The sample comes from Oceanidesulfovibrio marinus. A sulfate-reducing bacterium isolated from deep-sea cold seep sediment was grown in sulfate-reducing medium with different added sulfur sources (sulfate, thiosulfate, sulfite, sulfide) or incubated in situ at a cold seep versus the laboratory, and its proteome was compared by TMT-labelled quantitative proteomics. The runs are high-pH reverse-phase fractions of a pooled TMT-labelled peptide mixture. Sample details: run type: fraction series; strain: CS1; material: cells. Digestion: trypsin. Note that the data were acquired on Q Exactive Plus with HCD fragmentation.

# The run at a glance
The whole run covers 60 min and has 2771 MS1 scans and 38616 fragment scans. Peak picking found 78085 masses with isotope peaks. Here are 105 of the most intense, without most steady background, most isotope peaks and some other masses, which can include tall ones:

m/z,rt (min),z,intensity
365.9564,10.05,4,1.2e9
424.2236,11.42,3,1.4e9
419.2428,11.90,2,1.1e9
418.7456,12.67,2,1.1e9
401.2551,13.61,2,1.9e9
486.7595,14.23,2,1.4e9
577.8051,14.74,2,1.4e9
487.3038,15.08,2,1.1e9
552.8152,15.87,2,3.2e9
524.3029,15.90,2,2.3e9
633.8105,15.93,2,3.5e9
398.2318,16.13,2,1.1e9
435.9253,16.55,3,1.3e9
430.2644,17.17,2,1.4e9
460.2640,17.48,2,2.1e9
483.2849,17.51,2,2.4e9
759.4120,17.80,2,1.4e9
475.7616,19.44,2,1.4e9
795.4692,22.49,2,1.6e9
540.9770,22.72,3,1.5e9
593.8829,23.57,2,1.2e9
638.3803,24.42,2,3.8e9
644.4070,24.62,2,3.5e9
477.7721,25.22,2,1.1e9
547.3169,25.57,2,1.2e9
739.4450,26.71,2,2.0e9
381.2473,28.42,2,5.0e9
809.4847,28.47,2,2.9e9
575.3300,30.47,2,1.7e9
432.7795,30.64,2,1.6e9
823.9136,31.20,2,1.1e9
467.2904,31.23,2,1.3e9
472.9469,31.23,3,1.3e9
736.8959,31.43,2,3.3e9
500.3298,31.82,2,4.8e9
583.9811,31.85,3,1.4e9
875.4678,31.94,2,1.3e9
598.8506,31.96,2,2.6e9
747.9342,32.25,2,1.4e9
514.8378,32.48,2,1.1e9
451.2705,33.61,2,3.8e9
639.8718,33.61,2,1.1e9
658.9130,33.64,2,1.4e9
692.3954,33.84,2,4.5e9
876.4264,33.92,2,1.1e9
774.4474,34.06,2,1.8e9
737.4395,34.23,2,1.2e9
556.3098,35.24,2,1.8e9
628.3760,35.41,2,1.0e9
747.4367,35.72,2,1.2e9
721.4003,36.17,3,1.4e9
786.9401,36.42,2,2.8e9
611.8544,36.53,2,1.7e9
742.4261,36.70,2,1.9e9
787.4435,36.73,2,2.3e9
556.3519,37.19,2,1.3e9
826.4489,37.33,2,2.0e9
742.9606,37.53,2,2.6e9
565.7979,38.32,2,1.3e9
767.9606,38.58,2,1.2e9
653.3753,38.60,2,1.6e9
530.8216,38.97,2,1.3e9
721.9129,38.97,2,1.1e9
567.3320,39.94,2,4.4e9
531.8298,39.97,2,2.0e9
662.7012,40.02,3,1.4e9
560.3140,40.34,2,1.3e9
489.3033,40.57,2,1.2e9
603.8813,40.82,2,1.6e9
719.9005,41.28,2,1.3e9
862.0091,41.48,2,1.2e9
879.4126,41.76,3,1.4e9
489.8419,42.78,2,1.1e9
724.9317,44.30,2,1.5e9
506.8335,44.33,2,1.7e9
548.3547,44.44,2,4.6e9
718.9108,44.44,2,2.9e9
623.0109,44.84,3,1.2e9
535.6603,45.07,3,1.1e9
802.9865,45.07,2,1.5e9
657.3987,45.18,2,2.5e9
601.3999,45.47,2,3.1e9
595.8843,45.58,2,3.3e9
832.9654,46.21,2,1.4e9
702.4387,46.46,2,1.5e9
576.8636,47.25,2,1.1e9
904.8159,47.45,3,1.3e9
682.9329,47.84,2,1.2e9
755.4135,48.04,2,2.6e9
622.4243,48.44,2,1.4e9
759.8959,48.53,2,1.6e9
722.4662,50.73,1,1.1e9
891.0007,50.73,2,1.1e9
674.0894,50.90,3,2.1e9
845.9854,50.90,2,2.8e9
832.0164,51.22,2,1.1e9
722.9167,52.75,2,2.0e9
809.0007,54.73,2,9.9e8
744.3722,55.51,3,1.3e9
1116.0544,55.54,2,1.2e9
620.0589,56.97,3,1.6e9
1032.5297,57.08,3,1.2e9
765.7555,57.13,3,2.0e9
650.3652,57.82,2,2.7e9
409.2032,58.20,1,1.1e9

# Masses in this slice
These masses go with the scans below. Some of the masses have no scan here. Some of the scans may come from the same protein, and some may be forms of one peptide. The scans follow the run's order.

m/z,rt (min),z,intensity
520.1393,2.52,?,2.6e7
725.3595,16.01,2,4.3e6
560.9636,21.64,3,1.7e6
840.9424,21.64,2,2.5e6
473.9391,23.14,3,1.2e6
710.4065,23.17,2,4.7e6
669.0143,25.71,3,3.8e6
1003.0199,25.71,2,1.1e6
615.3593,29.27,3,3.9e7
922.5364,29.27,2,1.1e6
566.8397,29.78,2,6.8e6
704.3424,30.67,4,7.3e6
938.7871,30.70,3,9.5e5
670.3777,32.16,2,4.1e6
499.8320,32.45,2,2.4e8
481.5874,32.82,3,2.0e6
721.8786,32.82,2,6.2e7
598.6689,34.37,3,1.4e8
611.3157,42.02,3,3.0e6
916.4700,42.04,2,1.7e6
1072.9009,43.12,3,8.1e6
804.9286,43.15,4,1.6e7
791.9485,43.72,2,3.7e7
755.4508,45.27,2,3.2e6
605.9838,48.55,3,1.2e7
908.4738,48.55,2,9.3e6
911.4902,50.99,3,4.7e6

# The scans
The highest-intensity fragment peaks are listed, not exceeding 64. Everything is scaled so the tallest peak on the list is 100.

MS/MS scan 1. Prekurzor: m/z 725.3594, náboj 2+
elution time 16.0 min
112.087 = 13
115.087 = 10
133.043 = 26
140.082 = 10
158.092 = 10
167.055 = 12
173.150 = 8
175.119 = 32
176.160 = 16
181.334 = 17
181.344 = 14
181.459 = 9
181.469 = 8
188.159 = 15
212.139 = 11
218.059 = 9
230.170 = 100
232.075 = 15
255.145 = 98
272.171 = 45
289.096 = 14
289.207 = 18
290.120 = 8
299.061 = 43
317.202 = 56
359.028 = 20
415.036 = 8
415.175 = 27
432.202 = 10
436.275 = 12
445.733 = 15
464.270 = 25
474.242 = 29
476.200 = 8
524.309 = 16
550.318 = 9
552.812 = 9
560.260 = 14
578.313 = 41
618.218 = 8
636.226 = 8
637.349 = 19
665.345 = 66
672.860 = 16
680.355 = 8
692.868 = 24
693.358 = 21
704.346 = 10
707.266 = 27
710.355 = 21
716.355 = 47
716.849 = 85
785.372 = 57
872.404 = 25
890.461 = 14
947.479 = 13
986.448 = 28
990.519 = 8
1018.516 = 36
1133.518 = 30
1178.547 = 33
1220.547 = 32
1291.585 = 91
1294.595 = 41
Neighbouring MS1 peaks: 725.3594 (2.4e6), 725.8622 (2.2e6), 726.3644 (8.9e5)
Peak labels:
m/z 175.119: y1 +R
m/z 272.171: y2 +P
m/z 432.202: y3 +C[+57.0215]
m/z 560.260: y5 +GA
m/z 785.372: y7 +PQ
m/z 872.404: y8 +S
m/z 986.448: y9 +N
m/z 1133.518: y10 +F
m/z 317.202: b1 +[+229.1629]-S
m/z 464.270: b2 +F
m/z 578.313: b3 +N
m/z 665.345: b4 +S
m/z 890.461: b6 +PQ
m/z 947.479: b7 +G
m/z 1018.516: b8 +A
m/z 1178.547: b9 +C[+57.0215]
m/z 158.092: y1-NH3
m/z 255.145: y2-NH3
m/z 415.175: y3-NH3
m/z 289.207: a1
m/z 436.275: a2
m/z 550.318: a3
m/z 637.349: a4
m/z 990.519: a8
m/z 716.355: prec-H2O++
m/z 716.849: prec-NH3++
m/z 232.075: internal AC[+57.0215]
m/z 289.096: internal GAC[+57.0215]
m/z 112.087: immonium R-NH3
m/z 133.043: immonium C(cam)
m/z 230.170: whole tag
Top hit: [+229.1629]-SFNSPQGAC[+57.0215]PR - almost certain

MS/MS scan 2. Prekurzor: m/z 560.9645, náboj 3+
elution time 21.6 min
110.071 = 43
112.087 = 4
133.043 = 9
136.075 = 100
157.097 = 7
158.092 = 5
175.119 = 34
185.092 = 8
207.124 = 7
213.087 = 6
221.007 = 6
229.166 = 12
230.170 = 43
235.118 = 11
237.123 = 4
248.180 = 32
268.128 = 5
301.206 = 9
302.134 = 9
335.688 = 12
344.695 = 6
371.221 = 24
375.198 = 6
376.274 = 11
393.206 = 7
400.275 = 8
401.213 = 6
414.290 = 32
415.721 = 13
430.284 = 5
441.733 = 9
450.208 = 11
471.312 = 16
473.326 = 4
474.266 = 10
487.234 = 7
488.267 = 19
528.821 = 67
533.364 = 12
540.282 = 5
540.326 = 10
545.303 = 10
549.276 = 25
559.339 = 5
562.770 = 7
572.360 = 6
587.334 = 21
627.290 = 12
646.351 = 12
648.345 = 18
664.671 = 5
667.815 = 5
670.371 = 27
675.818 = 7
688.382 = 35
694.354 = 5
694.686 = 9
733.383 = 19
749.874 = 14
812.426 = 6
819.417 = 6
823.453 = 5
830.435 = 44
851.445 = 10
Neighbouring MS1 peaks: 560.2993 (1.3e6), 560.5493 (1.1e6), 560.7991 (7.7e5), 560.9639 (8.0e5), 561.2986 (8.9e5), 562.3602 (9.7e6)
Peak labels:
m/z 175.119: y1 +R
m/z 375.198: y3 +AE
m/z 474.266: y4 +V
m/z 545.303: y5 +A
m/z 646.351: y6 +T
m/z 733.383: y7 +S
m/z 830.435: y8 +P
m/z 415.721: y8++
m/z 488.267: b3 +[+229.1629]-NSG
m/z 587.334: b4 +V
m/z 688.382: b5 +T
m/z 851.445: b6 +Y
m/z 158.092: y1-NH3
m/z 812.426: y8-H2O
m/z 670.371: b5-H2O
m/z 559.339: a4
m/z 823.453: a6
m/z 112.087: immonium R-NH3
m/z 136.075: immonium Y
m/z 230.170: whole tag
Top hit: [+229.1629]-NSGVTYPSTAVAER - almost certain

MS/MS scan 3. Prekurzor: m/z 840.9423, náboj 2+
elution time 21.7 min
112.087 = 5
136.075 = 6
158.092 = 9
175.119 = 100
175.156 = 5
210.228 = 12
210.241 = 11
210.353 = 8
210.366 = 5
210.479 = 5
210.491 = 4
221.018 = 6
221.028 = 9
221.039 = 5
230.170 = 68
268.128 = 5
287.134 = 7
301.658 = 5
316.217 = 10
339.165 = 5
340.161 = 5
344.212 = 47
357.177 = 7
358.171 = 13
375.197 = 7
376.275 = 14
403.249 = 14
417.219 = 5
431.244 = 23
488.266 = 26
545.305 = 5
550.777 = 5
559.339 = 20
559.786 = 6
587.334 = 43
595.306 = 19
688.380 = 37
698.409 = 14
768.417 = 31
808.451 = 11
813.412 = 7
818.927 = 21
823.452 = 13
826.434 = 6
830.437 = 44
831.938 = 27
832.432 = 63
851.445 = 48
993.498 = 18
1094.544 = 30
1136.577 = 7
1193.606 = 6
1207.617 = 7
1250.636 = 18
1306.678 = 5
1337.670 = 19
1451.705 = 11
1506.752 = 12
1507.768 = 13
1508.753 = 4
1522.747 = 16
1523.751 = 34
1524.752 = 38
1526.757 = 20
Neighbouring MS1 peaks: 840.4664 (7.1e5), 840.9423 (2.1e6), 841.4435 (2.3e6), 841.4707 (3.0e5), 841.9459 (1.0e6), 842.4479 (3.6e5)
The same neutral mass as scan 2, in a different charge state and at about the same time. Recurring here: scan 2's b3, b4, b5, b6, y1, y3, y5 and y8.
Peak labels:
m/z 175.119: y1 +R
m/z 375.197: y3 +AE
m/z 545.305: y5 +AV
m/z 830.437: y8 +PST
m/z 993.498: y9 +Y
m/z 1094.544: y10 +T
m/z 1193.606: y11 +V
m/z 1250.636: y12 +G
m/z 1337.670: y13 +S
m/z 344.212: b1 +[+229.1629]-N
m/z 431.244: b2 +S
m/z 488.266: b3 +G
m/z 587.334: b4 +V
m/z 688.380: b5 +T
m/z 851.445: b6 +Y
m/z 1136.577: b9 +PST
m/z 1207.617: b10 +A
m/z 1306.678: b11 +V
m/z 1506.752: b13 +AE
m/z 158.092: y1-NH3
m/z 287.134: y2-NH3
m/z 358.171: y3-NH3
m/z 813.412: y8-NH3
m/z 316.217: a1
m/z 403.249: a2
m/z 559.339: a4
m/z 823.452: a6
m/z 831.938: prec-H2O++
m/z 832.432: prec-NH3++
m/z 357.177: internal PSTA
m/z 112.087: immonium R-NH3
m/z 136.075: immonium Y
m/z 230.170: whole tag
m/z 1507.768: b13 isotope
Top hit: [+229.1629]-NSGVTYPSTAVAER - almost certain

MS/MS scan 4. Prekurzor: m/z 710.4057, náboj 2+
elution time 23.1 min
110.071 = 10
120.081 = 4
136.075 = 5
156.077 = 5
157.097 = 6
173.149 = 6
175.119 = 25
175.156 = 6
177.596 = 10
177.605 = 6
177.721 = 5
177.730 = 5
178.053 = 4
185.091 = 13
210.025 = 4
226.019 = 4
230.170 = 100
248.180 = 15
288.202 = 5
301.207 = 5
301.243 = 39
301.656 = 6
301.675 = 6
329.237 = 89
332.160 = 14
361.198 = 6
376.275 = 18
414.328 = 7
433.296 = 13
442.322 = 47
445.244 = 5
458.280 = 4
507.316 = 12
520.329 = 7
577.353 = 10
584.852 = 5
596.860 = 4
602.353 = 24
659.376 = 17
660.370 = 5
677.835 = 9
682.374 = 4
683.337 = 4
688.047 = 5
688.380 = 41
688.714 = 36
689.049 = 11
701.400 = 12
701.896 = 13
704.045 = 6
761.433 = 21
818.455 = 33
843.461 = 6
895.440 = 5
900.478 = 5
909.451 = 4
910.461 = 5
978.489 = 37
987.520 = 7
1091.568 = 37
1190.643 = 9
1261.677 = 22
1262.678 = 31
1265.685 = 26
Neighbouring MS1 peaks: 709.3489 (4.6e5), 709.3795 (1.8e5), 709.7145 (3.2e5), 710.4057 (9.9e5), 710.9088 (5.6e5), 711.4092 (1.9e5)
Peak labels:
m/z 376.275: y1 +K[+229.1629]
m/z 433.296: y2 +G
m/z 520.329: y3 +S
m/z 577.353: y4 +G
m/z 761.433: y6 +PS
m/z 818.455: y7 +G
m/z 978.489: y8 +C[+57.0215]
m/z 1091.568: y9 +I
m/z 329.237: b1 +[+229.1629]-V
m/z 442.322: b2 +I
m/z 602.353: b3 +C[+57.0215]
m/z 659.376: b4 +G
m/z 843.461: b6 +PS
m/z 900.478: b7 +G
m/z 987.520: b8 +S
m/z 301.243: a1
m/z 414.328: a2
m/z 701.400: prec-H2O++
m/z 701.896: prec-NH3++
m/z 157.097: internal PS-CO
m/z 185.091: internal PS
m/z 230.170: whole tag
Top hit: [+229.1629]-VIC[+57.0215]GPSGSGK[+229.1629] - almost certain

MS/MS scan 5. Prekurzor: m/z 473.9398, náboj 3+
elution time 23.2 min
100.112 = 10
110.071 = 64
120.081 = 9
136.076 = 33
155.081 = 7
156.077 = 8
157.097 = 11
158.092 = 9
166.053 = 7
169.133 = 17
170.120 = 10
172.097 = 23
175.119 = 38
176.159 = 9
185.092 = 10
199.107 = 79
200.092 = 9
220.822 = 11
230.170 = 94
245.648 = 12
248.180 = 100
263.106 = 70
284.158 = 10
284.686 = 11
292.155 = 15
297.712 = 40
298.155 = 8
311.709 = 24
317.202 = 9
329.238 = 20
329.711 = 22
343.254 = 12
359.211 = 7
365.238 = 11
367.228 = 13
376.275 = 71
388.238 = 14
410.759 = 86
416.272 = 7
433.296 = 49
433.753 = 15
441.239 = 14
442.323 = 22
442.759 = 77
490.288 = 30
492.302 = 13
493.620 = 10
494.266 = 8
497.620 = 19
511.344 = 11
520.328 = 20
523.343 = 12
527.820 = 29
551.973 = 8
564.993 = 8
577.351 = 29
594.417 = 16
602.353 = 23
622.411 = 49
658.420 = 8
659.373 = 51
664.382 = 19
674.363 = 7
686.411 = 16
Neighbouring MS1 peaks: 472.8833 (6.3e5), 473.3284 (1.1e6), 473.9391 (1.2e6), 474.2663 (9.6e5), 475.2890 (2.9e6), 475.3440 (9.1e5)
The same neutral mass as scan 4, in a different charge state and at about the same time. Shared peaks include that scan's b1, b2, b3, b4, y1, y2, y3 and y4.
Peak labels:
m/z 376.275: y1 +K[+229.1629]
m/z 433.296: y2 +G
m/z 520.328: y3 +S
m/z 577.351: y4 +G
m/z 664.382: y5 +S
m/z 329.238: b1 +[+229.1629]-V
m/z 442.323: b2 +I
m/z 602.353: b3 +C[+57.0215]
m/z 659.373: b4 +G
m/z 416.272: y2-NH3
m/z 230.170: whole tag
Top hit: [+229.1629]-VIC[+57.0215]GPSGSGK[+229.1629] - almost certain

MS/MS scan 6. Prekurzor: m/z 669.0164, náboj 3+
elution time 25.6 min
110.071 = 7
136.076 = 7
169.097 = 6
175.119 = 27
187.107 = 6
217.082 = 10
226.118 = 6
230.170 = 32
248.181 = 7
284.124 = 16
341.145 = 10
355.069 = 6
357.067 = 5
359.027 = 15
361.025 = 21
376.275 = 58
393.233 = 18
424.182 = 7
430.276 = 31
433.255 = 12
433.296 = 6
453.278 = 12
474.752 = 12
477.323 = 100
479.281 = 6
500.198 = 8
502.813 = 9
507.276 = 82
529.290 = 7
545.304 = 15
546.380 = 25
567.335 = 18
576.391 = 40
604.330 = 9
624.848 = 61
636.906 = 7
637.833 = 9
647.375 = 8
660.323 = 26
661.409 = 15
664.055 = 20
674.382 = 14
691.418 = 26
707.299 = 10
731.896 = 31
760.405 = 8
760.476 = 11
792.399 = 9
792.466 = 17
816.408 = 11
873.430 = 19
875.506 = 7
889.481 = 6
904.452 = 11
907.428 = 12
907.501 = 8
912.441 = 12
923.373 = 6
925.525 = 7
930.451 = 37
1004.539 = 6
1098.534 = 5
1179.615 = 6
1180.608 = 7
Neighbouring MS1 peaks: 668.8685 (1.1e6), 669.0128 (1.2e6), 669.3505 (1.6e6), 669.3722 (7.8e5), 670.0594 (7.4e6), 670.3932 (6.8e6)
Peak labels:
m/z 376.275: y1 +K[+229.1629]
m/z 477.323: y2 +T
m/z 576.391: y3 +V
m/z 691.418: y4 +D
m/z 792.466: y5 +T
m/z 907.501: y6 +D
m/z 393.233: b1 +[+229.1629]-Y
m/z 507.276: b2 +N
m/z 604.330: b3 +P
m/z 816.408: b5 +PN[+0.9840]
m/z 873.430: b6 +G
m/z 930.451: b7 +G
m/z 1098.534: b9 +PA
m/z 889.481: y6-H2O
m/z 529.290: y8-H2O++
m/z 912.441: b7-H2O
m/z 479.281: a2
m/z 169.097: internal PA
m/z 217.082: internal DT
m/z 226.118: internal GPA
m/z 284.124: internal PAD
m/z 341.145: internal GPAD
m/z 424.182: internal NPPN[+0.9840]
m/z 500.198: internal PADTD
m/z 136.076: immonium Y
m/z 230.170: whole tag
Top hit: [+229.1629]-YNPPN[+0.9840]GGPADTDVTK[+229.1629] - almost certain

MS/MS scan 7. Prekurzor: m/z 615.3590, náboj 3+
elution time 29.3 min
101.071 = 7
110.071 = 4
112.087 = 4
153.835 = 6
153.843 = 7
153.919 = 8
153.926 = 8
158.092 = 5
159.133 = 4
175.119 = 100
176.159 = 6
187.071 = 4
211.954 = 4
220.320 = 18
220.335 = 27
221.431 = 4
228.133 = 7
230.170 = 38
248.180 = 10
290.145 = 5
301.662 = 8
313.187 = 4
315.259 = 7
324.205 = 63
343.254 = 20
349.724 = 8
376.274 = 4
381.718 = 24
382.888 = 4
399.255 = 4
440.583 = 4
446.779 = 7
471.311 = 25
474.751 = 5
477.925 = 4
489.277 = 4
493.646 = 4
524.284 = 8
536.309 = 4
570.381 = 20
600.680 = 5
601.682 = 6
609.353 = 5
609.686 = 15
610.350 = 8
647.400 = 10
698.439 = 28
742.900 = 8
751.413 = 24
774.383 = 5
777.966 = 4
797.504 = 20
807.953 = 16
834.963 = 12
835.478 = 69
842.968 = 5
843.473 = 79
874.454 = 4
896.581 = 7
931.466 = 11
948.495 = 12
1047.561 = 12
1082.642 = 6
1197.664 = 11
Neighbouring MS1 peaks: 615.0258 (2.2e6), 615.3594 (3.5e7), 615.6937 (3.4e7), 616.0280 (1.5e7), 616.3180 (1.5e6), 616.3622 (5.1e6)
Peak labels:
m/z 175.119: y1 +R
m/z 290.145: y2 +D
m/z 647.400: y3 +K[+229.1629]
m/z 324.205: y3++
m/z 381.718: y4++ +D
m/z 948.495: y6 +GE
m/z 474.751: y6++
m/z 1047.561: y7 +V
m/z 524.284: y7++
m/z 751.413: y11++
m/z 343.254: b1 +[+229.1629]-L
m/z 471.311: b2 +Q
m/z 570.381: b3 +V
m/z 698.439: b4 +Q
m/z 797.504: b5 +V
m/z 896.581: b6 +V
m/z 1082.642: b8 +GE
m/z 1197.664: b9 +D
m/z 777.966: b10++ +K[+229.1629]
m/z 835.478: b11++ +D
m/z 158.092: y1-NH3
m/z 931.466: y6-NH3
m/z 742.900: y11-NH3++
m/z 315.259: a1
m/z 609.353: prec-H2O+++
m/z 609.686: prec-NH3+++
m/z 187.071: internal GE
m/z 228.133: internal QV
m/z 101.071: immonium Q
m/z 112.087: immonium R-NH3
m/z 230.170: whole tag
Top hit: [+229.1629]-LQVQVVGEDK[+229.1629]DR - almost certain

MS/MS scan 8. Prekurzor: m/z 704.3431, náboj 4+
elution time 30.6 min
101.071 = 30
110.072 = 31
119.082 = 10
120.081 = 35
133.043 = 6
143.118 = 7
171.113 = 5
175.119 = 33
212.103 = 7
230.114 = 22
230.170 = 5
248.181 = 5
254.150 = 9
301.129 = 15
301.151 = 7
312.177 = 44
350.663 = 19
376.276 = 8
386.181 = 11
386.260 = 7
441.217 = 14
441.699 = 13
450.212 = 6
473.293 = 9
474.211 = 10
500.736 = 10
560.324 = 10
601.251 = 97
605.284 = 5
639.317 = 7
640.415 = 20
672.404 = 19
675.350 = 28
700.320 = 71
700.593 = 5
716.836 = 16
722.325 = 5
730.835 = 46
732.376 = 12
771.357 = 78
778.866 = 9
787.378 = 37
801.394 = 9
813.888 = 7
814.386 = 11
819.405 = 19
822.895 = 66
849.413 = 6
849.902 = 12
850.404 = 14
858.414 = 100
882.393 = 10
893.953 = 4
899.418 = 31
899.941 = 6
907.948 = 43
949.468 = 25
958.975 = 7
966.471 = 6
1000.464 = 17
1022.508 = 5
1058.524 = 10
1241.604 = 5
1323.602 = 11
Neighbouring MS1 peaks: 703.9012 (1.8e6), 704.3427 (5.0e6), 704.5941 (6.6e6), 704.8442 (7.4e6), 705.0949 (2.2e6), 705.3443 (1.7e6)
Peak labels:
m/z 175.119: y1 +R
m/z 312.177: y2 +H
m/z 441.217: y3 +E
m/z 601.251: y4 +C[+57.0215]
m/z 301.129: y4++
m/z 700.320: y5 +V
m/z 350.663: y5++
m/z 771.357: y6 +A
m/z 386.181: y6++
m/z 899.418: y7 +Q
m/z 450.212: y7++
m/z 1000.464: y8 +T
m/z 500.736: y8++
m/z 1241.604: y11 +AAV
m/z 386.260: b2 +[+229.1629]-GV
m/z 473.293: b3 +S
m/z 560.324: b4 +S
m/z 675.350: b5 +N[+0.9840]
m/z 732.376: b6 +G
m/z 819.405: b7 +S
m/z 966.471: b8 +F
m/z 1323.602: b11 +NEN
m/z 730.835: b12++ +H
m/z 787.378: b13++ +I
m/z 822.895: b14++ +A
m/z 858.414: b15++ +A
m/z 907.948: b16++ +V
m/z 1022.508: b18++ +TQ
m/z 882.393: y7-NH3
m/z 441.699: y7-NH3++
m/z 801.394: b7-H2O
m/z 722.325: b12-NH3++
m/z 778.866: b13-NH3++
m/z 813.888: b14-H2O++
m/z 814.386: b14-NH3++
m/z 849.413: b15-H2O++
m/z 849.902: b15-NH3++
m/z 949.468: b17-H2O++
m/z 143.118: internal AV-CO
m/z 171.113: internal AV
m/z 212.103: internal TQ-H2O
m/z 230.114: internal TQ
m/z 301.151: internal TQA
m/z 101.071: immonium Q
m/z 110.072: immonium H
m/z 120.081: immonium F
m/z 133.043: immonium C(cam)
m/z 230.170: whole tag
m/z 850.404: b15-NH3++ isotope
Top hit: [+229.1629]-GVSSN[+0.9840]GSFNENHIAAVTQAVC[+57.0215]EHR - almost certain

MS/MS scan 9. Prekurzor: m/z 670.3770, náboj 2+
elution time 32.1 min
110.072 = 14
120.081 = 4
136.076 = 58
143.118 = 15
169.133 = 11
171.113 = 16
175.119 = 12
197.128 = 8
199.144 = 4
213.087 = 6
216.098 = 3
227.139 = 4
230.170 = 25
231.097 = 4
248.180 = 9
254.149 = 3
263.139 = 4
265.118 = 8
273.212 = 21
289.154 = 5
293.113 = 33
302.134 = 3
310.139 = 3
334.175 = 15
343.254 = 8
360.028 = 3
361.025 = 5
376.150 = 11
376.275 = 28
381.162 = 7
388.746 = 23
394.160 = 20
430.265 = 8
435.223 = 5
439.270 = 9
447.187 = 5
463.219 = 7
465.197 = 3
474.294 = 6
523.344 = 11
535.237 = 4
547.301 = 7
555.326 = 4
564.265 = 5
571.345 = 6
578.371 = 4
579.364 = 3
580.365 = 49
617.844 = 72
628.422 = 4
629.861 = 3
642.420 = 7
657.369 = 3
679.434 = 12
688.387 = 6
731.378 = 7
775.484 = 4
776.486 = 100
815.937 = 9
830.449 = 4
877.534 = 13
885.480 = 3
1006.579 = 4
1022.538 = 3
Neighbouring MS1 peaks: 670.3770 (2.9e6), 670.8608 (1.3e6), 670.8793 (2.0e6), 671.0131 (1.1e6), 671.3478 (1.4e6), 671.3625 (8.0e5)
Peak labels:
m/z 376.275: y1 +K[+229.1629]
m/z 523.344: y2 +F
m/z 580.365: y3 +G
m/z 679.434: y4 +V
m/z 776.486: y5 +P
m/z 388.746: y5++
m/z 877.534: y6 +T
m/z 439.270: y6++
m/z 1006.579: y7 +E
m/z 171.113: b2 +AV
m/z 334.175: b3 +Y
m/z 463.219: b4 +E
m/z 564.265: b5 +T
m/z 430.265: y6-H2O++
m/z 143.118: a2
m/z 435.223: a4
m/z 169.133: internal PV-CO
m/z 197.128: internal PV
m/z 213.087: internal ET-H2O
m/z 231.097: internal ET
m/z 254.149: internal PVG
m/z 263.139: internal VY
m/z 265.118: internal YE-CO
m/z 293.113: internal YE
m/z 376.150: internal YET-H2O
m/z 394.160: internal YET
m/z 120.081: immonium F
m/z 136.076: immonium Y
m/z 230.170: whole tag
Top hit: AVYETPVGFK[+229.1629] - almost certain

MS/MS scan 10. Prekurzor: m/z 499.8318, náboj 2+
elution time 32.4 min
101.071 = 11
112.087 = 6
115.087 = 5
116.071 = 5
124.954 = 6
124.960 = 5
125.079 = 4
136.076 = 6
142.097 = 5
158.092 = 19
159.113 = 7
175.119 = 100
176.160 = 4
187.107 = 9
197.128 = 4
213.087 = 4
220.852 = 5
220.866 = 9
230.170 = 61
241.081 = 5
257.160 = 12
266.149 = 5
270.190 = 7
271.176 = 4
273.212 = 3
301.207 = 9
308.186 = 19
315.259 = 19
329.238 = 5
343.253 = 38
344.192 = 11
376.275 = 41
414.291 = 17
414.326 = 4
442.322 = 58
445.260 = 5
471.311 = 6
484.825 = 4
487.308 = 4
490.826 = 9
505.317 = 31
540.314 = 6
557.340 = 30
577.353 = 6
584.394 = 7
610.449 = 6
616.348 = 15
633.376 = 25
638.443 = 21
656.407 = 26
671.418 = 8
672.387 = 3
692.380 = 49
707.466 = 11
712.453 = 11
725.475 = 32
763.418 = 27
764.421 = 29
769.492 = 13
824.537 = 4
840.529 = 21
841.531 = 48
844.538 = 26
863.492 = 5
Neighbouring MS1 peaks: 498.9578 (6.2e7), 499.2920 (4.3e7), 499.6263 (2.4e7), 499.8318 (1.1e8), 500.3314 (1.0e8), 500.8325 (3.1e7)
Peak labels:
m/z 175.119: y1 +R
m/z 557.340: y5
m/z 656.407: y6 +V
m/z 343.253: b1 +[+229.1629]-I
m/z 442.322: b2 +V
m/z 638.443: b4 +PV
m/z 725.475: b5 +S
m/z 824.537: b6 +V
m/z 158.092: y1-NH3
m/z 257.160: y2-NH3
m/z 344.192: y3-NH3
m/z 540.314: y5-NH3
m/z 707.466: b5-H2O
m/z 315.259: a1
m/z 414.326: a2
m/z 610.449: a4
m/z 490.826: prec-H2O++
m/z 112.087: immonium R-NH3
m/z 230.170: whole tag
Top hit: [+229.1629]-IVPVSVR - almost certain

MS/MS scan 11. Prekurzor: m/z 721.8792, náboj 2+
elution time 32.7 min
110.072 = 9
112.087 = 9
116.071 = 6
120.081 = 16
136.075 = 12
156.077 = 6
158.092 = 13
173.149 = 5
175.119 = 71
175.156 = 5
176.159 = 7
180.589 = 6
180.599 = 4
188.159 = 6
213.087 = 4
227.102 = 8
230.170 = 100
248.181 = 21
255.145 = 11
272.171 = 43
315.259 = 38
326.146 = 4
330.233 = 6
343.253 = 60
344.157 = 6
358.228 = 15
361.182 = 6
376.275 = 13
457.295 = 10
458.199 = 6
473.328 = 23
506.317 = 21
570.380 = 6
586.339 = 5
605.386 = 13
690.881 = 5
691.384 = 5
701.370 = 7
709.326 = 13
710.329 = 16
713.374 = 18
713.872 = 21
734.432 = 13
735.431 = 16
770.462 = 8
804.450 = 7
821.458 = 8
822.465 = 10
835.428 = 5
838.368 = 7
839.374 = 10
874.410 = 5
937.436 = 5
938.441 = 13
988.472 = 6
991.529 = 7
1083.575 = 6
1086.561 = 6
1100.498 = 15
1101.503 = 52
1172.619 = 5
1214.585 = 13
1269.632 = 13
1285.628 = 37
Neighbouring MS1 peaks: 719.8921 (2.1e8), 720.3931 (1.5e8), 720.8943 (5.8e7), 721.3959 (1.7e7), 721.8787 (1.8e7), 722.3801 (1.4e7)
Peak labels:
m/z 175.119: y1 +R
m/z 361.182: y3 +GE
m/z 709.326: y6 +SFN
m/z 838.368: y7 +E
m/z 937.436: y8 +V
m/z 1100.498: y9 +Y
m/z 343.253: b1 +[+229.1629]-I
m/z 506.317: b2 +Y
m/z 605.386: b3 +V
m/z 734.432: b4 +E
m/z 821.458: b5 +S
m/z 158.092: y1-NH3
m/z 344.157: y3-NH3
m/z 458.199: y4-NH3
m/z 315.259: a1
m/z 112.087: immonium R-NH3
m/z 120.081: immonium F
m/z 136.075: immonium Y
m/z 230.170: whole tag
Top hit: [+229.1629]-IYVESFNGER - almost certain

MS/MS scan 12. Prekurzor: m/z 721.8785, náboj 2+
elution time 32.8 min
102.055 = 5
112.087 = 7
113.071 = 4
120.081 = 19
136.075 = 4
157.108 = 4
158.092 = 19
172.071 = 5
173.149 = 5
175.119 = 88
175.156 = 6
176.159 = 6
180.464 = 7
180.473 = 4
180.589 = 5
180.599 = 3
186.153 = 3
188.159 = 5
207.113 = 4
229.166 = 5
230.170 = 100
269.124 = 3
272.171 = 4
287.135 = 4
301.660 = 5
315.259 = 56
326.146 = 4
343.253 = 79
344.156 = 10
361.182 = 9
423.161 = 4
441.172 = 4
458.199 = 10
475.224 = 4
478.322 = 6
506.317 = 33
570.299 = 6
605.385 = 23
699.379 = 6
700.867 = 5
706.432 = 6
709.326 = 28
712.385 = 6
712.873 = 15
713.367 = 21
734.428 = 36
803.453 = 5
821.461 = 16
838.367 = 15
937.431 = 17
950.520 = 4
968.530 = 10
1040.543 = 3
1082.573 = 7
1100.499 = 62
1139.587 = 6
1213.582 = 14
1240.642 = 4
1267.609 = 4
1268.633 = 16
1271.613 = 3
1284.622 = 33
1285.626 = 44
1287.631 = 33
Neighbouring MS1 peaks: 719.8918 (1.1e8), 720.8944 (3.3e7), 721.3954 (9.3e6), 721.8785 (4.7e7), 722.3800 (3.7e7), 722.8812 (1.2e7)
The same precursor as scan 11 and at about the same time. The peaks in common include scan 11's b4, b5, y1, y3, y6, y7, y8 and y9.
Peak labels:
m/z 175.119: y1 +R
m/z 361.182: y3 +GE
m/z 475.224: y4 +N
m/z 709.326: y6 +SF
m/z 838.367: y7 +E
m/z 937.431: y8 +V
m/z 1100.499: y9 +Y
m/z 343.253: b1 +[+229.1629]-I
m/z 506.317: b2 +Y
m/z 605.385: b3 +V
m/z 734.428: b4 +E
m/z 821.461: b5 +S
m/z 968.530: b6 +F
m/z 1082.573: b7 +N
m/z 1139.587: b8 +G
m/z 1268.633: b9 +E
m/z 157.108: y1-H2O
m/z 158.092: y1-NH3
m/z 287.135: y2-NH3
m/z 344.156: y3-NH3
m/z 458.199: y4-NH3
m/z 803.453: b5-H2O
m/z 950.520: b6-H2O
m/z 315.259: a1
m/z 478.322: a2
m/z 706.432: a4
m/z 1240.642: a9
m/z 712.873: prec-H2O++
m/z 713.367: prec-NH3++
m/z 172.071: internal NG
m/z 102.055: immonium E
m/z 112.087: immonium R-NH3
m/z 120.081: immonium F
m/z 136.075: immonium Y
m/z 230.170: whole tag
Top hit: [+229.1629]-IYVESFNGER - almost certain

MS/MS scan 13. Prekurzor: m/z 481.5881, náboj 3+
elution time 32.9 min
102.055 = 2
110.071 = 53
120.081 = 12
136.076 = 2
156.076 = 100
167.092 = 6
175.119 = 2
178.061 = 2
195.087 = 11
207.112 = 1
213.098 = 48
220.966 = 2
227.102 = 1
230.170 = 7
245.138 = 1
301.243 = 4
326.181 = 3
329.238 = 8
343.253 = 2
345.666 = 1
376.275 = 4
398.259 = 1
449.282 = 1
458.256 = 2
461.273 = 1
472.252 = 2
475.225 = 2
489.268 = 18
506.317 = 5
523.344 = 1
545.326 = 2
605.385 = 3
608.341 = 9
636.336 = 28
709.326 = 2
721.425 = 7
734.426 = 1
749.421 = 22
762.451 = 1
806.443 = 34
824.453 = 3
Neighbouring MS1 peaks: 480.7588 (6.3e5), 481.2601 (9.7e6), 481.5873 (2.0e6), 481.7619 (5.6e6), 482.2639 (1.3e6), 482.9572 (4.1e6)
The same neutral mass as scan 12, at another charge and at about the same time. Shared peaks include that scan's b1, b2, b3, b4, y1, y4 and y6.
Peak labels:
m/z 175.119: y1 +R
m/z 475.225: y4 +NGE
m/z 709.326: y6 +SF
m/z 343.253: b1 +[+229.1629]-I
m/z 506.317: b2 +Y
m/z 605.385: b3 +V
m/z 734.426: b4 +E
m/z 102.055: immonium E
m/z 120.081: immonium F
m/z 136.076: immonium Y
m/z 230.170: whole tag
Top hit: [+229.1629]-IYVESFNGER - highly likely

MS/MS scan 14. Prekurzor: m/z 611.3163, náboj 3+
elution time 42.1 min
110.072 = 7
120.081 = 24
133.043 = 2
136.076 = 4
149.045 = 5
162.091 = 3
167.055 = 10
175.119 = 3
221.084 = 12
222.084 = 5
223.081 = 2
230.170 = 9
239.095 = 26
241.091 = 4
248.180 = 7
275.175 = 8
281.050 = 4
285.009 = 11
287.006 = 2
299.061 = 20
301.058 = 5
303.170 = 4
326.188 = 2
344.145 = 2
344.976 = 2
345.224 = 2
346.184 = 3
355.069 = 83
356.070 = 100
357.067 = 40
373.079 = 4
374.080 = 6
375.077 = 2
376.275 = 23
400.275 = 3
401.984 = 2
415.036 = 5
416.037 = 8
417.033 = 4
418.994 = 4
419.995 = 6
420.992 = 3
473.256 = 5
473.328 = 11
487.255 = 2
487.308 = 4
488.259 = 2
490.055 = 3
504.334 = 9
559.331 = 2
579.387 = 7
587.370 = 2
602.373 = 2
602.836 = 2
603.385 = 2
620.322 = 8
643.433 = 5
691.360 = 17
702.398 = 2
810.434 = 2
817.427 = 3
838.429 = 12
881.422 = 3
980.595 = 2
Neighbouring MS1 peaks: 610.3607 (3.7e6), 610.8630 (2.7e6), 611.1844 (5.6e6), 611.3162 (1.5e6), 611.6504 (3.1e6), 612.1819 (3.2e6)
Peak labels:
m/z 376.275: y1 +K[+229.1629]
m/z 504.334: y2 +Q
m/z 326.188: y3++ +M[+15.9949]
m/z 881.422: y5 +DD
m/z 473.256: b2 +[+229.1629]-DQ
m/z 620.322: b3 +F
m/z 691.360: b4 +A
m/z 838.429: b5 +F
m/z 487.308: y2-NH3
m/z 587.370: y3-CH4SO
m/z 702.398: y4-CH4SO
m/z 817.427: y5-CH4SO
m/z 810.434: a5
m/z 120.081: immonium F
m/z 230.170: whole tag
Top hit: [+229.1629]-DQFAFLDDM[+15.9949]QK[+229.1629] - almost certain

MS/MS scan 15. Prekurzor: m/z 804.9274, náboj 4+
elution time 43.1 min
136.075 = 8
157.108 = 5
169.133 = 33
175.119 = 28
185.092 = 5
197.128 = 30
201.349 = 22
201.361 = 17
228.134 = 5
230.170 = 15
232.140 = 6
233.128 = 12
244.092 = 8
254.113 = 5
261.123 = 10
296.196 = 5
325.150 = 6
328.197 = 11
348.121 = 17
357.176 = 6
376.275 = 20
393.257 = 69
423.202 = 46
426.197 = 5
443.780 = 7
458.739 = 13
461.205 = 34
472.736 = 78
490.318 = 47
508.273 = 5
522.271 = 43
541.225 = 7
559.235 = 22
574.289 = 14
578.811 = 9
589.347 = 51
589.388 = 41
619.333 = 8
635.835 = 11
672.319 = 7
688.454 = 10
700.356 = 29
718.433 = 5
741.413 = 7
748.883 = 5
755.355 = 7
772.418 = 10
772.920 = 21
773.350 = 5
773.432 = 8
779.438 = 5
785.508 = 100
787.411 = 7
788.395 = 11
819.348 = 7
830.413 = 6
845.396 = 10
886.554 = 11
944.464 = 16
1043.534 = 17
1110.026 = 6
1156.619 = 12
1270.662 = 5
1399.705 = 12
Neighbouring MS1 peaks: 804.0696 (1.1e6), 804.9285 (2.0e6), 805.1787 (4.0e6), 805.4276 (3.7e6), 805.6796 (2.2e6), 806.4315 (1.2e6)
Peak labels:
m/z 376.275: y1 +K[+229.1629]
m/z 490.318: y2 +N
m/z 589.388: y3 +V
m/z 688.454: y4 +V
m/z 785.508: y5 +P
m/z 393.257: y5++
m/z 886.554: y6 +T
m/z 443.780: y6++
m/z 779.438: y13++
m/z 845.396: b5
m/z 423.202: b5++
m/z 944.464: b6 +V
m/z 472.736: b6++
m/z 1043.534: b7 +V
m/z 522.271: b7++
m/z 1156.619: b8 +L
m/z 578.811: b8++
m/z 1270.662: b9 +N
m/z 635.835: b9++
m/z 1399.705: b10 +E
m/z 700.356: b10++
m/z 748.883: b11++ +P
m/z 830.413: b12++ +Y
m/z 169.133: internal PV-CO
m/z 185.092: internal PS
m/z 197.128: internal PV
m/z 228.134: internal LN
m/z 233.128: internal PY-CO
m/z 244.092: internal NE
m/z 261.123: internal PY
m/z 296.196: internal PVV
m/z 357.176: internal LNE
m/z 559.235: internal PSSATD
m/z 136.075: immonium Y
m/z 230.170: whole tag
Top hit: [+229.1629]-EHGYEVVLNEPYPSSATDLTPVVNK[+229.1629] - almost certain

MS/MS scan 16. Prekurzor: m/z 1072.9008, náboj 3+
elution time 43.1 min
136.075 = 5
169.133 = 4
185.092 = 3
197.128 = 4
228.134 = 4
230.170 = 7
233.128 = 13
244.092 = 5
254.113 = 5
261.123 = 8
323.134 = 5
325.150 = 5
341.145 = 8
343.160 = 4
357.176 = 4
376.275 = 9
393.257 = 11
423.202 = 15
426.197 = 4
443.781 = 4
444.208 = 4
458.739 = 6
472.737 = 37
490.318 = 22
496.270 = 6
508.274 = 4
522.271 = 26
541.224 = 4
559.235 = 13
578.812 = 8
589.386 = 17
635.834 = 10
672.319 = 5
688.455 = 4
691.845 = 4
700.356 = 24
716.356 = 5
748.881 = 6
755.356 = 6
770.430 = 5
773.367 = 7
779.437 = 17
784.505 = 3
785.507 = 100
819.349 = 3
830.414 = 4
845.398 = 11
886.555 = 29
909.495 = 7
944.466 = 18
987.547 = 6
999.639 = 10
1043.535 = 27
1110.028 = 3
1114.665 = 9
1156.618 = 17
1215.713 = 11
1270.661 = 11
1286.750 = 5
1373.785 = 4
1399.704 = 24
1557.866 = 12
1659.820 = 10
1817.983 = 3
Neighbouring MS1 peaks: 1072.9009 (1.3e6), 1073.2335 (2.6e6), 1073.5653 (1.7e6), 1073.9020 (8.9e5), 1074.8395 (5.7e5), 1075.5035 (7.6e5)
Same neutral mass as scan 15, at another charge and at about the same time. Recurring here: that scan's y2, y3, y4, y5, y5++, y6, y6++ and y13++.
Peak labels:
m/z 376.275: y1 +K[+229.1629]
m/z 490.318: y2 +N
m/z 589.386: y3 +V
m/z 688.455: y4 +V
m/z 785.507: y5 +P
m/z 393.257: y5++
m/z 886.555: y6 +T
m/z 443.781: y6++
m/z 999.639: y7 +L
m/z 1114.665: y8 +D
m/z 1215.713: y9 +T
m/z 1286.750: y10 +A
m/z 1373.785: y11 +S
m/z 1557.866: y13 +PS
m/z 779.437: y13++
m/z 1817.983: y15 +PY
m/z 909.495: y15++
m/z 496.270: b2 +[+229.1629]-EH
m/z 716.356: b4 +GY
m/z 845.398: b5 +E
m/z 423.202: b5++
m/z 944.466: b6 +V
m/z 472.737: b6++
m/z 1043.535: b7 +V
m/z 522.271: b7++
m/z 1156.618: b8 +L
m/z 578.812: b8++
m/z 1270.661: b9 +N
m/z 635.834: b9++
m/z 1399.704: b10 +E
m/z 700.356: b10++
m/z 748.881: b11++ +P
m/z 1659.820: b12 +Y
m/z 830.414: b12++
m/z 770.430: y13-H2O++
m/z 691.845: b10-NH3++
m/z 169.133: internal PV-CO
m/z 185.092: internal PS
m/z 197.128: internal PV
m/z 228.134: internal LN
m/z 233.128: internal PY-CO
m/z 244.092: internal NE
m/z 261.123: internal PY
m/z 323.134: internal NEP-H2O
m/z 341.145: internal NEP
m/z 343.160: internal PSSA
m/z 357.176: internal LNE
m/z 444.208: internal PSSAT
m/z 559.235: internal PSSATD
m/z 136.075: immonium Y
m/z 230.170: whole tag
Top hit: [+229.1629]-EHGYEVVLNEPYPSSATDLTPVVNK[+229.1629] - almost certain

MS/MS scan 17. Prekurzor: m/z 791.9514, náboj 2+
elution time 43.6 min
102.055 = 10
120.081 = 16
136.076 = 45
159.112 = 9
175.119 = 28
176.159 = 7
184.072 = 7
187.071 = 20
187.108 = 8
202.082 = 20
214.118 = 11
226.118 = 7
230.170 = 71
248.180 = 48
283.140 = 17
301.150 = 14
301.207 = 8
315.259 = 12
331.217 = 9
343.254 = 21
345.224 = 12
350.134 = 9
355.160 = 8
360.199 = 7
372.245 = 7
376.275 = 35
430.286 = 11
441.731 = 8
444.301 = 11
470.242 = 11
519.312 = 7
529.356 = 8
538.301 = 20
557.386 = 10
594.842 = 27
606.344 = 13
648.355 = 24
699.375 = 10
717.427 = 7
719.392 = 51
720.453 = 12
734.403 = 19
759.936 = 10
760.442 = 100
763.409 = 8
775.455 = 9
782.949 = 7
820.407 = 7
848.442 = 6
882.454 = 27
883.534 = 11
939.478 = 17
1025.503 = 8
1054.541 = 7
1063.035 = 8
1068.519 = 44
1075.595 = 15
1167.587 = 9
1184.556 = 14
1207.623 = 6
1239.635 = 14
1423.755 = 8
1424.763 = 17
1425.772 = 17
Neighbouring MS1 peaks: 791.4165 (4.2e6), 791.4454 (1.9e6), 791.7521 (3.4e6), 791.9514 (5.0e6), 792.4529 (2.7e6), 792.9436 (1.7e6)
Peak labels:
m/z 376.275: y1 +K[+229.1629]
m/z 1054.541: y7
m/z 331.217: b1 +[+229.1629]-T
m/z 430.286: b2 +V
m/z 529.356: b3 +V
m/z 717.427: b5 +TS
m/z 1207.623: b9
m/z 782.949: prec-H2O++
m/z 230.170: whole tag
Top hit: [+229.1629]-TVVTSMMLDK[+229.1629] - more likely than not or [+229.1629]-LTLYYPQEIGR selected as M+1 - less likely
More than one peptide fits the precursor and some of the fragments.

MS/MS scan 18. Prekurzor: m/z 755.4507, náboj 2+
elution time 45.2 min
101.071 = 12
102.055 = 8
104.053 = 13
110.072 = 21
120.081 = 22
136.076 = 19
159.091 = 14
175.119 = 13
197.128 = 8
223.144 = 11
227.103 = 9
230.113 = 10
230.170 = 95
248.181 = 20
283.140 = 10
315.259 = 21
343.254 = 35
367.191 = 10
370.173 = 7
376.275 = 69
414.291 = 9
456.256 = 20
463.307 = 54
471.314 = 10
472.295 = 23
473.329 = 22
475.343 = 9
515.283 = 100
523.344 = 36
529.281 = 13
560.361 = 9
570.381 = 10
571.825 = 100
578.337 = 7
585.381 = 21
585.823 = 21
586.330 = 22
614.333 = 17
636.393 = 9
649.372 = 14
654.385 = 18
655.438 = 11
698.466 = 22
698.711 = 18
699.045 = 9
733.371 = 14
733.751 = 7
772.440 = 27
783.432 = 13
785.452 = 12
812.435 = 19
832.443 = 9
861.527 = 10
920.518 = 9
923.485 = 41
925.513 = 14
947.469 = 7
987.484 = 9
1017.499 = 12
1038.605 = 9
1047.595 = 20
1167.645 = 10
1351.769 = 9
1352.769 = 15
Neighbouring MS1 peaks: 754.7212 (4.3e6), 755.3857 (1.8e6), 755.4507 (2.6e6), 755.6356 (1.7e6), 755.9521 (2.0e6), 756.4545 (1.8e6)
Peak labels:
m/z 376.275: y1 +K[+229.1629]
m/z 463.307: y2 +S
m/z 578.337: y3 +D
m/z 649.372: y4 +A
m/z 812.435: y5 +Y
m/z 925.513: y6 +L
m/z 1038.605: y7 +L
m/z 1167.645: y8 +E
m/z 343.254: b1 +[+229.1629]-I
m/z 472.295: b2 +E
m/z 585.381: b3 +L
m/z 698.466: b4 +L
m/z 861.527: b5 +Y
m/z 1047.595: b7 +AD
m/z 315.259: a1
m/z 102.055: immonium E
m/z 136.076: immonium Y
m/z 230.170: whole tag
Top hit: [+229.1629]-IELLYADSK[+229.1629] - almost certain

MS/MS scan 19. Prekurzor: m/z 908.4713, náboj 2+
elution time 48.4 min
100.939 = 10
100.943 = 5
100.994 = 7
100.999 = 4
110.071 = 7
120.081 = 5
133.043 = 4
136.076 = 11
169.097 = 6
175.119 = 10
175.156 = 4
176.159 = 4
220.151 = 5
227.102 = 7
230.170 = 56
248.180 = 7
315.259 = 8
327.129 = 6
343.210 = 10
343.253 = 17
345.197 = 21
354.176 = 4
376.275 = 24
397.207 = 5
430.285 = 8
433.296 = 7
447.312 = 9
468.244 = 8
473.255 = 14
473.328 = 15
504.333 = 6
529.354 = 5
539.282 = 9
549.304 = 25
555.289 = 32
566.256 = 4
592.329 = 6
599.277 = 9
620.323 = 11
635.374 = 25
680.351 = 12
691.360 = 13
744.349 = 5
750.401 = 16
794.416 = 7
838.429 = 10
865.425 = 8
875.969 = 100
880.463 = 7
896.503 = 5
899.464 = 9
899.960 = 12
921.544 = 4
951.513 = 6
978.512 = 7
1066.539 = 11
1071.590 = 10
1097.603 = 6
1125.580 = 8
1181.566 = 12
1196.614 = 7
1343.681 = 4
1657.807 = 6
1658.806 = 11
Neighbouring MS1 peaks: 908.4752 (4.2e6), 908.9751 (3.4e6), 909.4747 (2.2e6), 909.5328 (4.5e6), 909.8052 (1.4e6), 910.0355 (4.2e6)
Compared with scan 14, this peptide measures about 16.00 Da lighter. Recurring here: scan 14's b2, b3, b4, b5, y1 and y2. Moved by the same mass: that scan's y5 to 865.425.
Peak labels:
m/z 376.275: y1 +K[+229.1629]
m/z 504.333: y2 +Q
m/z 635.374: y3 +M
m/z 750.401: y4 +D
m/z 865.425: y5 +D
m/z 978.512: y6 +L
m/z 1125.580: y7 +F
m/z 1196.614: y8 +A
m/z 1343.681: y9 +F
m/z 345.197: b1 +[+229.1629]-D
m/z 473.255: b2 +Q
m/z 620.323: b3 +F
m/z 691.360: b4 +A
m/z 838.429: b5 +F
m/z 951.513: b6 +L
m/z 1066.539: b7 +D
m/z 1181.566: b8 +D
m/z 592.329: a3
m/z 899.464: prec-H2O++
m/z 899.960: prec-NH3++
m/z 120.081: immonium F
m/z 230.170: whole tag
Top hit: [+229.1629]-DQFAFLDDMQK[+229.1629] - almost certain

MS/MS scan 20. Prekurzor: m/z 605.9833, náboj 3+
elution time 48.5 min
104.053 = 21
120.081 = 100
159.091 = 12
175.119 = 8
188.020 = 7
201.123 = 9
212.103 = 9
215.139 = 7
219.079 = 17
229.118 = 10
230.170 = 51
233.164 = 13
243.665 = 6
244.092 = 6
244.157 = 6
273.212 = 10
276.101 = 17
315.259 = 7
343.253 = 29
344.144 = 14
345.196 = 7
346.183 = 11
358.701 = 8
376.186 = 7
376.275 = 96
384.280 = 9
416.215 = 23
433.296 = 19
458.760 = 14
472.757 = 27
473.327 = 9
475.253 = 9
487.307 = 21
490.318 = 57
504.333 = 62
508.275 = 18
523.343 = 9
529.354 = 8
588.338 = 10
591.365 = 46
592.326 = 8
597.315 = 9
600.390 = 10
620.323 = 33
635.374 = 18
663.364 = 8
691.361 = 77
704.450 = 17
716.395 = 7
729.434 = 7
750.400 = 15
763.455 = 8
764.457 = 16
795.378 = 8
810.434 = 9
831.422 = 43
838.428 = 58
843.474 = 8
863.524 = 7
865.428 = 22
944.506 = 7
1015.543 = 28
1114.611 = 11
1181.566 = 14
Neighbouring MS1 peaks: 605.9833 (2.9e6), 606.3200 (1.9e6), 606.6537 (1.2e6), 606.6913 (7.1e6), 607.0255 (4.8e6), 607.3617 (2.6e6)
The same neutral mass as scan 19, at another charge and at about the same time. Shared peaks include scan 19's b4, b5, b8, y1, y2, y3, y4 and y5.
Peak labels:
m/z 376.275: y1 +K[+229.1629]
m/z 504.333: y2 +Q
m/z 635.374: y3 +M
m/z 750.400: y4 +D
m/z 865.428: y5 +D
m/z 345.196: b1 +[+229.1629]-D
m/z 620.323: b3 +QF
m/z 691.361: b4 +A
m/z 838.428: b5 +F
m/z 1181.566: b8 +LDD
m/z 487.307: y2-NH3
m/z 244.157: y2-NH3++
m/z 592.326: a3
m/z 663.364: a4
m/z 810.434: a5
m/z 201.123: internal LD-CO
m/z 229.118: internal LD
m/z 344.144: internal LDD
m/z 376.186: internal FLD
m/z 104.053: immonium M
m/z 120.081: immonium F
m/z 230.170: whole tag
Top hit: [+229.1629]-DQFAFLDDMQK[+229.1629] - almost certain

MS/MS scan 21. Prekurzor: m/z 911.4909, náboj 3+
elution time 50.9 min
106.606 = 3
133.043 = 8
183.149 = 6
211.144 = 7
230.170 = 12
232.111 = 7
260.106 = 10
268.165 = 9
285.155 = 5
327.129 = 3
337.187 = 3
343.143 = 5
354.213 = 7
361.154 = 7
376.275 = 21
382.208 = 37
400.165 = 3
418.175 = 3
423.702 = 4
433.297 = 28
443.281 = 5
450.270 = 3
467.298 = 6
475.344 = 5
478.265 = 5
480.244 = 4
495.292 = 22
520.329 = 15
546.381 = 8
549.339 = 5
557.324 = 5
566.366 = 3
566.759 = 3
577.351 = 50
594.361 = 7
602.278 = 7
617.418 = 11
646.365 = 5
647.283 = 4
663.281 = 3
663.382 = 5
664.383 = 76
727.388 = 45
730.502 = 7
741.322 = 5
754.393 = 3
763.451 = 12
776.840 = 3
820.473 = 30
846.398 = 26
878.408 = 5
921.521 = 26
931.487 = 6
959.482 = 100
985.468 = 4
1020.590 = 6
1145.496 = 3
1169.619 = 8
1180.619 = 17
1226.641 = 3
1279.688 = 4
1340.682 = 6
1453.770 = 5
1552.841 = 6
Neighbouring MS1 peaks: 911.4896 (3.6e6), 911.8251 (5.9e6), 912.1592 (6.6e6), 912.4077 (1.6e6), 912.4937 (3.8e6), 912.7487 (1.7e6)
Peak labels:
m/z 376.275: y1 +K[+229.1629]
m/z 433.297: y2 +G
m/z 520.329: y3 +S
m/z 577.351: y4 +G
m/z 664.383: y5 +S
m/z 763.451: y6 +V
m/z 820.473: y7 +G
m/z 921.521: y8 +T
m/z 1020.590: y9 +V
m/z 1180.619: y10 +C[+57.0215]
m/z 1279.688: y11 +V
m/z 443.281: b2 +[+229.1629]-NV
m/z 557.324: b3 +N
m/z 846.398: b5 +C[+57.0215]E
m/z 959.482: b6 +I
m/z 1169.619: b8 +PL
m/z 1226.641: b9 +G
m/z 1340.682: b10 +N
m/z 1453.770: b11 +L
m/z 1552.841: b12 +V
m/z 931.487: a6
m/z 183.149: internal IP-CO
m/z 211.144: internal IP
m/z 232.111: internal VC[+57.0215]-CO
m/z 260.106: internal VC[+57.0215]
m/z 268.165: internal PLG
m/z 285.155: internal LGN
m/z 343.143: internal C[+57.0215]VT-H2O
m/z 361.154: internal C[+57.0215]VT
m/z 382.208: internal PLGN
m/z 418.175: internal C[+57.0215]VTG
m/z 495.292: internal PLGNL
m/z 594.361: internal PLGNLV
m/z 133.043: immonium C(cam)
m/z 230.170: whole tag
Top hit: [+229.1629]-NVNC[+57.0215]EIPLGNLVC[+57.0215]VTGVSGSGK[+229.1629] - almost certain

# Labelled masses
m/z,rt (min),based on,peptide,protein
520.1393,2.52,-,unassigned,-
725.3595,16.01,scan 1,[+229.1629]-SFNSPQGAC[+57.0215]PR,uvrA
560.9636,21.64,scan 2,[+229.1629]-NSGVTYPSTAVAER,ABC transporter substrate-binding protein (A0ABX6NI48)
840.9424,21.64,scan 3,[+229.1629]-NSGVTYPSTAVAER,ABC transporter substrate-binding protein (A0ABX6NI48)
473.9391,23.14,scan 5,[+229.1629]-VIC[+57.0215]GPSGSGK[+229.1629],uvrA
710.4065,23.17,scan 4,[+229.1629]-VIC[+57.0215]GPSGSGK[+229.1629],uvrA
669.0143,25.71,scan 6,[+229.1629]-YNPPN[+0.9840]GGPADTDVTK[+229.1629],Alpha-D-glucose phosphate-specific phosphoglucomutase (A0ABX6NGV3)
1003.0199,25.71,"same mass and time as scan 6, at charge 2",[+229.1629]-YNPPN[+0.9840]GGPADTDVTK[+229.1629],Alpha-D-glucose phosphate-specific phosphoglucomutase (A0ABX6NGV3)
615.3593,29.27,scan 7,[+229.1629]-LQVQVVGEDK[+229.1629]DR,uvrA
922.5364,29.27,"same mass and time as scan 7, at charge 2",[+229.1629]-LQVQVVGEDK[+229.1629]DR,uvrA
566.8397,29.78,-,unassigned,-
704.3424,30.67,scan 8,[+229.1629]-GVSSN[+0.9840]GSFNENHIAAVTQAVC[+57.0215]EHR,Alpha-D-glucose phosphate-specific phosphoglucomutase (A0ABX6NGV3)
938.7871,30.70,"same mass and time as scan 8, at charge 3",[+229.1629]-GVSSN[+0.9840]GSFNENHIAAVTQAVC[+57.0215]EHR,Alpha-D-glucose phosphate-specific phosphoglucomutase (A0ABX6NGV3)
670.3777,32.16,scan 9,AVYETPVGFK[+229.1629],Alpha-D-glucose phosphate-specific phosphoglucomutase (A0ABX6NGV3)
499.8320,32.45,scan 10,[+229.1629]-IVPVSVR,ABC transporter substrate-binding protein (A0ABX6NI48)
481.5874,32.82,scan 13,[+229.1629]-IYVESFNGER,Alpha-D-glucose phosphate-specific phosphoglucomutase (A0ABX6NGV3)
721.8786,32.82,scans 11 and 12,[+229.1629]-IYVESFNGER,Alpha-D-glucose phosphate-specific phosphoglucomutase (A0ABX6NGV3)
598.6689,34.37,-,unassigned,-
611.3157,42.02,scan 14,[+229.1629]-DQFAFLDDM[+15.9949]QK[+229.1629],ABC transporter substrate-binding protein (A0ABX6NI48)
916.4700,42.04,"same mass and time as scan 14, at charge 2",[+229.1629]-DQFAFLDDM[+15.9949]QK[+229.1629],ABC transporter substrate-binding protein (A0ABX6NI48)
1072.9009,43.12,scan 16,[+229.1629]-EHGYEVVLNEPYPSSATDLTPVVNK[+229.1629],ABC transporter substrate-binding protein (A0ABX6NI48)
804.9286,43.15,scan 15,[+229.1629]-EHGYEVVLNEPYPSSATDLTPVVNK[+229.1629],ABC transporter substrate-binding protein (A0ABX6NI48)
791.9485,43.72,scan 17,[+229.1629]-TVVTSMMLDK[+229.1629] (uncertain),"Alpha-D-glucose phosphate-specific phosphoglucomutase (A0ABX6NGV3), if the peptide is right"
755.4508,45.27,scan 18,[+229.1629]-IELLYADSK[+229.1629],ABC transporter substrate-binding protein (A0ABX6NI48)
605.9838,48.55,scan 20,[+229.1629]-DQFAFLDDMQK[+229.1629],ABC transporter substrate-binding protein (A0ABX6NI48)
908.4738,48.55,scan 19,[+229.1629]-DQFAFLDDMQK[+229.1629],ABC transporter substrate-binding protein (A0ABX6NI48)
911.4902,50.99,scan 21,[+229.1629]-NVNC[+57.0215]EIPLGNLVC[+57.0215]VTGVSGSGK[+229.1629],uvrA

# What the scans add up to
- Scans 1, 4, 5, 7 and 21: 4 peptides of UvrABC system protein A (uvrA, A0ABX6NF69). These scans cover residues 30-39, 234-245, 269-279 and 608-629 of its 927 residues.
- Scans 2, 3, 10, 14, 15, 16, 18, 19 and 20: 5 peptides of ABC transporter substrate-binding protein (E8L03_12700, A0ABX6NI48). These scans cover residues 74-82, 109-122, 128-134, 158-168 and 200-224 of its 411 residues.
- Scans 6, 8, 9, 11, 12 and 13: 4 peptides of Alpha-D-glucose phosphate-specific phosphoglucomutase (E8L03_07770, A0ABX6NGV3). These scans cover residues 49-72, 158-172, 366-375 and 518-527 of its 549 residues. Scan 17 may belong here too.